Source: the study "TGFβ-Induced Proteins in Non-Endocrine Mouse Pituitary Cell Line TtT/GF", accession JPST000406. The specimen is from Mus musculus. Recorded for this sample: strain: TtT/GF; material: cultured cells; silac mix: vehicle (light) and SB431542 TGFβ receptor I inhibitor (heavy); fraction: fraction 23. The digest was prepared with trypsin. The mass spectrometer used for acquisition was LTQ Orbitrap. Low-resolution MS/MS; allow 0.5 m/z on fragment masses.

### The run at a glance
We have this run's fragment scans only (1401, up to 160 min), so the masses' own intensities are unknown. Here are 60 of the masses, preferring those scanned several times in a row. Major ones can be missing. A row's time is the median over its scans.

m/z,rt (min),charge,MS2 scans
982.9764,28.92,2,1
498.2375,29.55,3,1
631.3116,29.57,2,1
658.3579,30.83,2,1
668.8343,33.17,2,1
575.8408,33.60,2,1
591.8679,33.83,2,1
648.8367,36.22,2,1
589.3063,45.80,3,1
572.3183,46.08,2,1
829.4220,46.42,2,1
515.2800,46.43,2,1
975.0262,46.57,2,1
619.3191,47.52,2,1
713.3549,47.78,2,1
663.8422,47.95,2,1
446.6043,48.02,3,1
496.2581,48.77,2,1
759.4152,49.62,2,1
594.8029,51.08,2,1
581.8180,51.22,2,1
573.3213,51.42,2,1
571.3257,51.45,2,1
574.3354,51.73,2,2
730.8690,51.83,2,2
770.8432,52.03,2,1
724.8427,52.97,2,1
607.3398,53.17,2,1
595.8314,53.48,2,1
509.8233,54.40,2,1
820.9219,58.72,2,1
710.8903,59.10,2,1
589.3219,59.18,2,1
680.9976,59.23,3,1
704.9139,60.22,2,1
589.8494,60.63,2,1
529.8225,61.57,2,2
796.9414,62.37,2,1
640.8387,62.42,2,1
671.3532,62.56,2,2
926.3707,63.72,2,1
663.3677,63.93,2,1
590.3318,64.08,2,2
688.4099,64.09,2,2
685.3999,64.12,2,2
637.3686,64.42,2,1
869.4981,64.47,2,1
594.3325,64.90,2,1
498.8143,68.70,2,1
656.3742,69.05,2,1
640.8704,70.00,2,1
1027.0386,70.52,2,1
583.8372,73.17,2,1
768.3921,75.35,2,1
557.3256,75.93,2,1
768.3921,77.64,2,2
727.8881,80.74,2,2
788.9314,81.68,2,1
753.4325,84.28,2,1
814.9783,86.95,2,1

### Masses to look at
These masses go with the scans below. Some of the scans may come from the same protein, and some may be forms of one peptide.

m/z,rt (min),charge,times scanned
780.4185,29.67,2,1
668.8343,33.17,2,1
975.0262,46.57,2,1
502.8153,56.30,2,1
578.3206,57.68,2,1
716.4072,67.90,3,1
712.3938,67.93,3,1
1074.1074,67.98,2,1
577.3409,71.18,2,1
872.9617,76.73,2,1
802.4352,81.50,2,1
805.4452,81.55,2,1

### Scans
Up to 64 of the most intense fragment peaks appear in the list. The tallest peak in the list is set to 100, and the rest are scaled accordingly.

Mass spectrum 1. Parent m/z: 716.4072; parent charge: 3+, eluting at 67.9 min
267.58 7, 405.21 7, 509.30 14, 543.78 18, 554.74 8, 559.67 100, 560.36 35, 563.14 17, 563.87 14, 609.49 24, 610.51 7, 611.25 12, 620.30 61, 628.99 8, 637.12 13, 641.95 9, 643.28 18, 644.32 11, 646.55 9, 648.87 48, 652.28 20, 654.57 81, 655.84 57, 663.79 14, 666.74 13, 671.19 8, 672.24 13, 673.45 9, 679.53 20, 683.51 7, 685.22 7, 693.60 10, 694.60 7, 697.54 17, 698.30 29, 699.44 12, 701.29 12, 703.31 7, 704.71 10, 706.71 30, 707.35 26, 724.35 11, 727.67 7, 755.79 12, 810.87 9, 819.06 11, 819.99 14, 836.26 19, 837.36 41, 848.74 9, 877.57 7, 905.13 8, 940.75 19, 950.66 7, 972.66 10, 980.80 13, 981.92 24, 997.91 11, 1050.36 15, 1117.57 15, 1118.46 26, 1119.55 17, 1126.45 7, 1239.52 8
Ion assignments: 509.30 y(5); 637.12 y(6); 724.35 y(7); 837.36 y(8); 905.13 y(16)^2; 981.92 y(18)^2; 655.84 b(12)^2; 819.99 b(15)^2; 997.91 b(19)^2; 620.30 y(6)-NH3; 707.35 y(7)-NH3
Best match: ALPGHLK[+6.0201]PFETLLSQNQGGK[+6.0201]
Estimated confidence: 99%
From: Glutathione S-transferase P 2 (Gstp2, P46425) (or a close relative)

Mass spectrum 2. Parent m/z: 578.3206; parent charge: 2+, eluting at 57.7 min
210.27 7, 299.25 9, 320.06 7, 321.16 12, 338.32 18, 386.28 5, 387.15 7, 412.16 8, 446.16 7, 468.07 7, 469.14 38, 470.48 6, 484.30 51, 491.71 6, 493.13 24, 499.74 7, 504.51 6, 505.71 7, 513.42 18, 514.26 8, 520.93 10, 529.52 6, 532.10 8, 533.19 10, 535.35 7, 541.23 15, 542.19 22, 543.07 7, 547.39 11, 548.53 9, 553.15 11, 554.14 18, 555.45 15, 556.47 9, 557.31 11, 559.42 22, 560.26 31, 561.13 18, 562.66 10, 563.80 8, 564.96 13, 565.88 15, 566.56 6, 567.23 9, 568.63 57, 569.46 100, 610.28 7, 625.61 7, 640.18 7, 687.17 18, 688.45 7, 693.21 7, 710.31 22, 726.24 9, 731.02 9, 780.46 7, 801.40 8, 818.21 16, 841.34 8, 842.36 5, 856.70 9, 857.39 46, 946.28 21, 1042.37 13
Ion assignments: 210.27 y(2); 338.32 y(3); 469.14 y(4); 710.31 y(6); 857.39 y(7); 493.13 y(8)^2; 1042.37 y(9); 299.25 b(3); 446.16 b(4); 687.17 b(6); 818.21 b(7); 946.28 b(8); 320.06 y(3)-H2O; 693.21 y(6)-NH3; 801.40 b(7)-NH3; 569.46 prec-H2O^2
Best match: IGQFQLMQGK[+6.0201]
Estimated confidence: 99%
From: Isovaleryl-CoA dehydrogenase, mitochondrial (Ivd, Q9JHI5)

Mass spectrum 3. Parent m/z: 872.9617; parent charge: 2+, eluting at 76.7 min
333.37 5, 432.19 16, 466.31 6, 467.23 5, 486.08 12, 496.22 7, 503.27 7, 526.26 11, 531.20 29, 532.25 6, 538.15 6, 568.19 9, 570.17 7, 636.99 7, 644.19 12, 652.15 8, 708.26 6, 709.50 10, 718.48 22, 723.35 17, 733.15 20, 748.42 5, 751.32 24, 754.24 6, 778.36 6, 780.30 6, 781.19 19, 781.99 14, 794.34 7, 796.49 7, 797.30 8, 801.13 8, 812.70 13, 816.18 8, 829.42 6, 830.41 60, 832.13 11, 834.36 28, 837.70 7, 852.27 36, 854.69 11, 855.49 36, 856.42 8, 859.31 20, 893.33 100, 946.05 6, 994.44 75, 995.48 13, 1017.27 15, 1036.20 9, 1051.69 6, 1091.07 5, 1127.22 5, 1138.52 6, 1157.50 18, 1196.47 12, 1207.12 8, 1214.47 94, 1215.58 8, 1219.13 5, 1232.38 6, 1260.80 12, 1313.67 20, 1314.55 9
Ion assignments: 538.15 y(4); 652.15 y(5); 709.50 y(6); 796.49 y(7); 893.33 y(8); 994.44 y(9); 1157.50 y(10); 1214.47 y(11); 1313.67 y(12); 780.30 y(14)^2; 432.19 b(5); 531.20 b(6); 751.32 b(8); 852.27 b(9); 1036.20 b(11); 778.36 y(7)-H2O; 1196.47 y(11)-H2O; 570.17 b(7)-H2O; 733.15 b(8)-H2O; 834.36 b(9)-H2O; 503.27 a(6); 532.25 b(6) iso1; 995.48 y(9) iso1; 1215.58 y(11) iso1; 1314.55 y(12) iso1
Best match: AGGFVVGYTPSGNPIFR[+6.0201]
Estimated confidence: 99%
From: Exportin-5 (Xpo5, Q924C1)

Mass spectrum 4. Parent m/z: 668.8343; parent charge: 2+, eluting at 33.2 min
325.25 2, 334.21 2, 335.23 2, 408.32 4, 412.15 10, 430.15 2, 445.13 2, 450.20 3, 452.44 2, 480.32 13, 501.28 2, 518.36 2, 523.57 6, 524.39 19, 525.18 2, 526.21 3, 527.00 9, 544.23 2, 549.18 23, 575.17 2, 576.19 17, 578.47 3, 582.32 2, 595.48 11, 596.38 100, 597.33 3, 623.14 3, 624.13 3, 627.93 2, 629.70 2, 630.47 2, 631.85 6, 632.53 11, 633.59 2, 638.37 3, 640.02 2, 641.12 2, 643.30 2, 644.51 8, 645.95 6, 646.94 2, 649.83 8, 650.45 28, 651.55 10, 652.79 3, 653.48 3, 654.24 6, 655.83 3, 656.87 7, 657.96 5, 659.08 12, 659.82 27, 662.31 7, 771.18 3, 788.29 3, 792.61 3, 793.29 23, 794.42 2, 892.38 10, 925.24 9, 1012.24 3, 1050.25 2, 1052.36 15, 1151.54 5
Ion assignments: 412.15 y(4); 549.18 y(5); 662.31 y(6); 793.29 y(7); 892.38 y(8); 1151.54 y(10); 576.19 y(10)^2; 445.13 b(4); 544.23 b(5); 788.29 b(7); 925.24 b(8); 1012.24 b(9); 526.21 b(5)-H2O; 771.18 b(7)-NH3; 527.00 b(5)-NH3 or y(9)^2; 1052.36 y(9) or b(10)-NH3; 659.82 prec-H2O^2; 794.42 y(7) iso1
Best match: GQVC[+57.0215]VMIHSGSR[+6.0201]
Estimated confidence: 99%
From: RNA-splicing ligase RtcB homolog (Rtcb, Q99LF4)

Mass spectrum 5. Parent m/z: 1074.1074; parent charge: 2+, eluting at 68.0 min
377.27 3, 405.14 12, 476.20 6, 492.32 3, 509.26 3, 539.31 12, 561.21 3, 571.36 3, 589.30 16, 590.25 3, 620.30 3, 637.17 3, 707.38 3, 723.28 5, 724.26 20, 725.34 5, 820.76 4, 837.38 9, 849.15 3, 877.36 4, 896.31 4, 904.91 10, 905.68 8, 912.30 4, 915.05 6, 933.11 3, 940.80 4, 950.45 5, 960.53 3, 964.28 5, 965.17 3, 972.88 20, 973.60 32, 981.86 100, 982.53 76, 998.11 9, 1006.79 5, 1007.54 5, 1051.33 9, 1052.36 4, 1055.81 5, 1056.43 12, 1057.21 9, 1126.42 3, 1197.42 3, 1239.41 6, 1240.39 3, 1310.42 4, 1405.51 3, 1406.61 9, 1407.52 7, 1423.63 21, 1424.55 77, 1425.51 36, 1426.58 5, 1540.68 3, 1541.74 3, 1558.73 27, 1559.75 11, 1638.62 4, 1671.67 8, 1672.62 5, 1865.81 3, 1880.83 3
Same neutral mass as scan 1, in a different charge state and at about the same time. The peaks in common include scan 1's b(19)^2, y(5), y(6), y(7), y(8), y(16)^2 and y(18)^2.
Ion assignments: 509.26 y(5); 637.17 y(6); 724.26 y(7); 837.38 y(8); 1051.33 y(10); 1424.55 y(13); 1558.73 y(14); 1671.67 y(15); 904.91 y(16)^2; 1865.81 y(17); 981.86 y(18)^2; 476.20 b(5); 589.30 b(6); 723.28 b(7); 1197.42 b(11); 1423.63 b(13); 1638.62 b(15); 1880.83 b(17); 998.11 b(19)^2; 620.30 y(6)-NH3; 1540.68 y(14)-H2O; 972.88 y(18)-H2O^2; 571.36 b(6)-H2O; 561.21 a(6); 1406.61 b(13)-NH3 or y(13)-H2O; 590.25 b(6) iso1; 725.34 y(7) iso1; 1052.36 y(10) iso1; 1425.51 y(13) iso1; 1559.75 y(14) iso1; 1672.62 y(15) iso1
Best match: ALPGHLK[+6.0201]PFETLLSQNQGGK[+6.0201]
Estimated confidence: 99%
From: Glutathione S-transferase P 2 (Gstp2, P46425) (or a close relative)

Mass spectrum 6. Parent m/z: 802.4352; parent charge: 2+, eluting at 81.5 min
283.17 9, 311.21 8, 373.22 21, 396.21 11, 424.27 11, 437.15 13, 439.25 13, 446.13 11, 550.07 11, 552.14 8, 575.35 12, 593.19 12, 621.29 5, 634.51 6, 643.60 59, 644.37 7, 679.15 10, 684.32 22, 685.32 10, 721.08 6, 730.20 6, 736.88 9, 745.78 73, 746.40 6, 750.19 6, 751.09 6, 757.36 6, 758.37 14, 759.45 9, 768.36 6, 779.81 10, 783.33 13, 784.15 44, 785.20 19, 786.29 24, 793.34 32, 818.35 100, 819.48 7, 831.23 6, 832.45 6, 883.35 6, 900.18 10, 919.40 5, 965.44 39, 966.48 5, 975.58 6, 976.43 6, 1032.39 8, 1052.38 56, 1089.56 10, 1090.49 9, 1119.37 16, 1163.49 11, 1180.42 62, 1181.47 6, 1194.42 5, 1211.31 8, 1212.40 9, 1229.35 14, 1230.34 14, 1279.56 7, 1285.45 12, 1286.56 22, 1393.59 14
Ion assignments: 446.13 y(4); 593.19 y(5); 818.35 y(7); 965.44 y(8); 1052.38 y(9); 1180.42 y(10); 1279.56 y(11); 1393.59 y(13); 745.78 y(14)^2; 424.27 b(5); 552.14 b(6); 786.29 b(8); 883.35 b(9); 1163.49 y(10)-NH3; 736.88 y(14)-H2O^2; 621.29 b(7)-H2O; 768.36 b(8)-H2O; 396.21 a(5); 793.34 prec-H2O^2; 819.48 y(7) iso1; 966.48 y(8) iso1; 1181.47 y(10) iso1
Best match: LPGGVQSFPQFSALR
Estimated confidence: 99%
From: E3 ubiquitin-protein ligase HUWE1 (Huwe1, Q7TMY8)

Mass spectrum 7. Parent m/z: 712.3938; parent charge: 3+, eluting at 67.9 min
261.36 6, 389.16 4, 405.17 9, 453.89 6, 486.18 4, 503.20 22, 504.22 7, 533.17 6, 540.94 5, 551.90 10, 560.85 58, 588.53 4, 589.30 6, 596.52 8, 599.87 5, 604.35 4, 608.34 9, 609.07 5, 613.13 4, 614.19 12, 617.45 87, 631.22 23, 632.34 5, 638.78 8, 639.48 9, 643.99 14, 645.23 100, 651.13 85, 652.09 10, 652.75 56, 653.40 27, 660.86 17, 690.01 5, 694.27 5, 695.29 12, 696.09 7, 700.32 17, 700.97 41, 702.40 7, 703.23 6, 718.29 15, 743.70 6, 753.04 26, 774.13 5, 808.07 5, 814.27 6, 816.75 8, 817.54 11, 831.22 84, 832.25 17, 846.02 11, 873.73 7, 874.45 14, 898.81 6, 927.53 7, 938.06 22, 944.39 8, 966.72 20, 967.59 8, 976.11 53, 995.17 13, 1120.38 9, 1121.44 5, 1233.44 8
Compared with scan 5, the neutral mass is about 12.04 Da lighter. Shared peaks include that scan's b(6). Moved by the same mass, divided by the ion's charge: scan 5's y(16)^2 to 898.81, y(18)^2 to 976.11.
Ion assignments: 389.16 y(4); 503.20 y(5); 631.22 y(6); 718.29 y(7); 831.22 y(8); 774.13 y(14)^2; 898.81 y(16)^2; 976.11 y(18)^2; 651.13 y(18)^3; 589.30 b(6); 596.52 b(11)^2; 652.75 b(12)^2; 753.04 b(14)^2; 874.45 b(16)^2; 938.06 b(17)^2; 966.72 b(18)^2; 995.17 b(19)^2; 486.18 y(5)-NH3; 614.19 y(6)-NH3; 643.99 b(12)-H2O^2; 808.07 b(15)-H2O^2; 504.22 y(5) iso1; 632.34 y(6) iso1; 832.25 y(8) iso1
Best match: ALPGHLKPFETLLSQNQGGK
Estimated confidence: 99%
From: Glutathione S-transferase P 2 (Gstp2, P46425) (or a close relative)

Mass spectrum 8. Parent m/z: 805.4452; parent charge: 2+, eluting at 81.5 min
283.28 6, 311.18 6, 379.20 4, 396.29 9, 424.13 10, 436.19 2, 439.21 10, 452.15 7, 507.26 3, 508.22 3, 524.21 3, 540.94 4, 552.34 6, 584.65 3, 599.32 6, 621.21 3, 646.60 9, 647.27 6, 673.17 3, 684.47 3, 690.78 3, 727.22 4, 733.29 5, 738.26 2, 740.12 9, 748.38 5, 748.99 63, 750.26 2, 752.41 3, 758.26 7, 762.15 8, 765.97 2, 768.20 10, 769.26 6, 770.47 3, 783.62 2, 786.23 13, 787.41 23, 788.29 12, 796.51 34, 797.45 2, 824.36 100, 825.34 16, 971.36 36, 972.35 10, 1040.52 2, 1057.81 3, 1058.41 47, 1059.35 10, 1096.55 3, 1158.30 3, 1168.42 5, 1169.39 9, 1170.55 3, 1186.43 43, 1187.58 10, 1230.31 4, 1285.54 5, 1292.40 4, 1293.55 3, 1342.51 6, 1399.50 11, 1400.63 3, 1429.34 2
Against scan 6, the neutral mass is about 6.02 Da heavier. Recurring here: scan 6's b(5) and b(8). Shifted by that mass: that scan's y(4) to 452.15, y(5) to 599.32, y(7) to 824.36, y(8) to 971.36, y(9) to 1058.41.
Ion assignments: 452.15 y(4); 599.32 y(5); 727.22 y(6); 824.36 y(7); 971.36 y(8); 1058.41 y(9); 1186.43 y(10); 1285.54 y(11); 1342.51 y(12); 1399.50 y(13); 748.99 y(14)^2; 424.13 b(5); 786.23 b(8); 1158.30 b(11); 1040.52 y(9)-H2O; 1168.42 y(10)-H2O; 1169.39 y(10)-NH3; 621.21 b(7)-H2O; 768.20 b(8)-H2O; 524.21 a(6); 758.26 a(8); 796.51 prec-H2O^2; 825.34 y(7) iso1; 972.35 y(8) iso1; 1059.35 y(9) iso1; 1170.55 y(10)-NH3 iso1; 1187.58 y(10) iso1; 1400.63 y(13) iso1
Best match: LPGGVQSFPQFSALR[+6.0201]
Estimated confidence: 99%
From: E3 ubiquitin-protein ligase HUWE1 (Huwe1, Q7TMY8)

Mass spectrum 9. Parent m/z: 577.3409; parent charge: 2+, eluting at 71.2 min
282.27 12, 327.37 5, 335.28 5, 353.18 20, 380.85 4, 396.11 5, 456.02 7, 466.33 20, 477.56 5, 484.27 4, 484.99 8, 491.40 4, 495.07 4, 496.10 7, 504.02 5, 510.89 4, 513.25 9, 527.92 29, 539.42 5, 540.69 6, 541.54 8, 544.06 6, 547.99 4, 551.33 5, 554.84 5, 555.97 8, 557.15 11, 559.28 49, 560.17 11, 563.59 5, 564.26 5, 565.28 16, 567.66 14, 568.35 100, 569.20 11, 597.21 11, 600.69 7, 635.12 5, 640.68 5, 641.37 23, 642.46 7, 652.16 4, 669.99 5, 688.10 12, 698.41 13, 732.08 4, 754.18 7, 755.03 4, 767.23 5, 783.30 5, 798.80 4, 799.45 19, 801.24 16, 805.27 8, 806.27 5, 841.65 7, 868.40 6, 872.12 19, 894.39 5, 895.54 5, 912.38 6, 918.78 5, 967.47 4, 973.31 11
Ion assignments: 282.27 y(2); 353.18 y(3); 466.33 y(4); 597.21 y(5); 698.41 y(6); 799.45 y(7); 912.38 y(8); 513.25 y(9)^2; 456.02 b(5); 557.15 b(6); 688.10 b(7); 801.24 b(8); 872.12 b(9); 973.31 b(10); 894.39 y(8)-H2O; 783.30 b(8)-H2O; 568.35 prec-H2O^2
Best match: GAILTTMLATR[+6.0201]
Estimated confidence: 99%
From: Calcium/calmodulin-dependent protein kinase type II subunit delta (Camk2d, Q6PHZ2) (or a close relative)

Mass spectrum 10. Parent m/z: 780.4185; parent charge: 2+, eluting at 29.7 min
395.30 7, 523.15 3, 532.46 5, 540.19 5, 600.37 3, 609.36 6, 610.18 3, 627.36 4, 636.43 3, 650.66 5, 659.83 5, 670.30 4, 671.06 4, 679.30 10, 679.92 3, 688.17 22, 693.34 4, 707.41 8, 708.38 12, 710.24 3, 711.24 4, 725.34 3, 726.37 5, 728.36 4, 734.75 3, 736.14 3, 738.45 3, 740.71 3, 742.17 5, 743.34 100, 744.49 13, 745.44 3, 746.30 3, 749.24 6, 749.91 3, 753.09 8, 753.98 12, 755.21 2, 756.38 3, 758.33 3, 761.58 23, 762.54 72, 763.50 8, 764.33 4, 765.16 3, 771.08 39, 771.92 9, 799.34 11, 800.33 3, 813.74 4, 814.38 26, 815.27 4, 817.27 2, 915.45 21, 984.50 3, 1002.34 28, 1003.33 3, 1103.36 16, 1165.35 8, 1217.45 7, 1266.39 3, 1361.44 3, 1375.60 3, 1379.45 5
Ion assignments: 395.30 y(3); 743.34 y(6); 814.38 y(7); 915.45 y(8); 1002.34 y(9); 1103.36 y(10); 1217.45 y(11); 659.83 y(12)^2; 1375.60 y(13); 688.17 y(13)^2; 746.30 b(8); 817.27 b(9); 1165.35 b(12); 1266.39 b(13); 1379.45 b(14); 725.34 y(6)-H2O; 984.50 y(9)-H2O; 679.30 y(13)-H2O^2; 540.19 b(6)-H2O; 799.34 b(9)-H2O; 1361.44 b(14)-H2O; 771.08 prec-H2O^2; 744.49 y(6) iso1; 815.27 y(7) iso1; 1003.33 y(9) iso1
Best match: ALGTNTSTAPNHTLR[+6.0201]
Estimated confidence: 99%
From: E3 SUMO-protein ligase RanBP2 (Ranbp2, Q9ERU9)

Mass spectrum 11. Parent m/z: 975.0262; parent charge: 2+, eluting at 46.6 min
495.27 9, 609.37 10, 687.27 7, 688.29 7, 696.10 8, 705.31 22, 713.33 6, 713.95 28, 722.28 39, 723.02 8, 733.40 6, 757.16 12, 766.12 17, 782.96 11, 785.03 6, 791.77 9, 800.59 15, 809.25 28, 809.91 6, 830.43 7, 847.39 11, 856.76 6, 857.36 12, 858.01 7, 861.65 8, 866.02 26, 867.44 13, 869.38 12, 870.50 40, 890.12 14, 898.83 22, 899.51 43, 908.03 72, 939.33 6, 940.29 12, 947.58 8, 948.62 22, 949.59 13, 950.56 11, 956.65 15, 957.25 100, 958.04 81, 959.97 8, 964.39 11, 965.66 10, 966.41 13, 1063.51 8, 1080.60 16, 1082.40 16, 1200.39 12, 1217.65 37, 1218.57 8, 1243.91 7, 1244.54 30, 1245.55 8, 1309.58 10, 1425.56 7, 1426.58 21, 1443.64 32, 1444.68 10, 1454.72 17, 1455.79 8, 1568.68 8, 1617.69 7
Ion assignments: 495.27 y(5); 705.31 y(7); 867.44 y(8); 1080.60 y(10); 1217.65 y(11); 609.37 y(11)^2; 1443.64 y(13); 722.28 y(13)^2; 766.12 y(14)^2; 1617.69 y(15); 809.25 y(15)^2; 866.02 y(16)^2; 939.33 y(17)^2; 869.38 b(8); 1082.40 b(10); 1244.54 b(11); 1454.72 b(13); 1568.68 b(14); 785.03 b(14)^2; 870.50 b(16)^2; 687.27 y(7)-H2O; 688.29 y(7)-NH3; 964.39 y(9)-NH3; 1063.51 y(10)-NH3; 1425.56 y(13)-H2O; 713.33 y(13)-H2O^2; 1218.57 y(11) iso1; 1245.55 b(11) iso1; 1444.68 y(13) iso1; 1455.79 b(13) iso1
Best match: AFLSSPEHVNR[+6.0201]PINGNGK[+6.0201]
Estimated confidence: 99%
From: Glutathione S-transferase P 2 (Gstp2, P46425) (or a close relative)

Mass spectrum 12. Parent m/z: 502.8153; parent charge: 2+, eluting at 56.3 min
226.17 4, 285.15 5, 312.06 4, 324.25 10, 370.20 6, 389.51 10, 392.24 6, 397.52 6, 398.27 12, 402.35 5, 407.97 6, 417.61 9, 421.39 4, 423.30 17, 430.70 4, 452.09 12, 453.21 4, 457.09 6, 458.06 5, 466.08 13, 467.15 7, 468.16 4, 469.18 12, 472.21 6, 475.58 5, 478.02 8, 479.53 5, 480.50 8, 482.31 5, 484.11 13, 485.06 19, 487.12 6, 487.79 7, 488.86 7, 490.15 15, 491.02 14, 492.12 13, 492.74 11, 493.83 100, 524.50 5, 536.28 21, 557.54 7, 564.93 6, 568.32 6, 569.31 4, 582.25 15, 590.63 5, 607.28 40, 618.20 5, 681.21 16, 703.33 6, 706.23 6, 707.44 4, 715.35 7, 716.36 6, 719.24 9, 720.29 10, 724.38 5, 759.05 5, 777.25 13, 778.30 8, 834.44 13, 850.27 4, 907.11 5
Ion assignments: 324.25 y(3); 423.30 y(4); 536.28 y(5); 607.28 y(6); 720.29 y(7); 834.44 y(8); 417.61 y(8)^2; 285.15 b(3); 398.27 b(4); 469.18 b(5); 582.25 b(6); 681.21 b(7); 703.33 y(7)-NH3; 452.09 b(5)-NH3; 777.25 b(8)-H2O; 370.20 a(4); 493.83 prec-H2O^2; 453.21 b(5)-NH3 iso1
Best match: GINIALVNGK[+6.0201]
Estimated confidence: 99%
From: Protein FAM3C (Fam3c, Q91VU0)

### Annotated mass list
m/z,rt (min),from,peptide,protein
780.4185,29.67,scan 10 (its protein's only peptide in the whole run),ALGTNTSTAPNHTLR[+6.0201],Ranbp2 (rests on one peptide)
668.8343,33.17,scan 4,GQVC[+57.0215]VMIHSGSR[+6.0201],Rtcb
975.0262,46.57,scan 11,AFLSSPEHVNR[+6.0201]PINGNGK[+6.0201],Gstp2 (or a close relative)
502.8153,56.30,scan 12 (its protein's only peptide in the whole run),GINIALVNGK[+6.0201],Fam3c (rests on one peptide)
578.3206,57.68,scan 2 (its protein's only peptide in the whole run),IGQFQLMQGK[+6.0201],Ivd (rests on one peptide)
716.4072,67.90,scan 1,ALPGHLK[+6.0201]PFETLLSQNQGGK[+6.0201],Gstp2 (or a close relative)
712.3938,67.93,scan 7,ALPGHLKPFETLLSQNQGGK,Gstp2 (or a close relative)
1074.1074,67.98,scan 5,ALPGHLK[+6.0201]PFETLLSQNQGGK[+6.0201],Gstp2 (or a close relative)
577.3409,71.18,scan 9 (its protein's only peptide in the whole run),GAILTTMLATR[+6.0201],Camk2d (or a close relative) (rests on one peptide)
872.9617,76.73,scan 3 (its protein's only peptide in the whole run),AGGFVVGYTPSGNPIFR[+6.0201],Xpo5 (rests on one peptide)
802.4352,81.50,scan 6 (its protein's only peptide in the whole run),LPGGVQSFPQFSALR,Huwe1 (rests on one peptide)
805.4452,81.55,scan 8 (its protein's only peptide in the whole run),LPGGVQSFPQFSALR[+6.0201],Huwe1 (rests on one peptide)

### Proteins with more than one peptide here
- Scans 1, 5, 7 and 11: 2 peptides of Glutathione S-transferase P 2 (Gstp2, P46425). These scans cover residues 122-141 and 192-209 of its 210 residues. Each could also come from a close relative.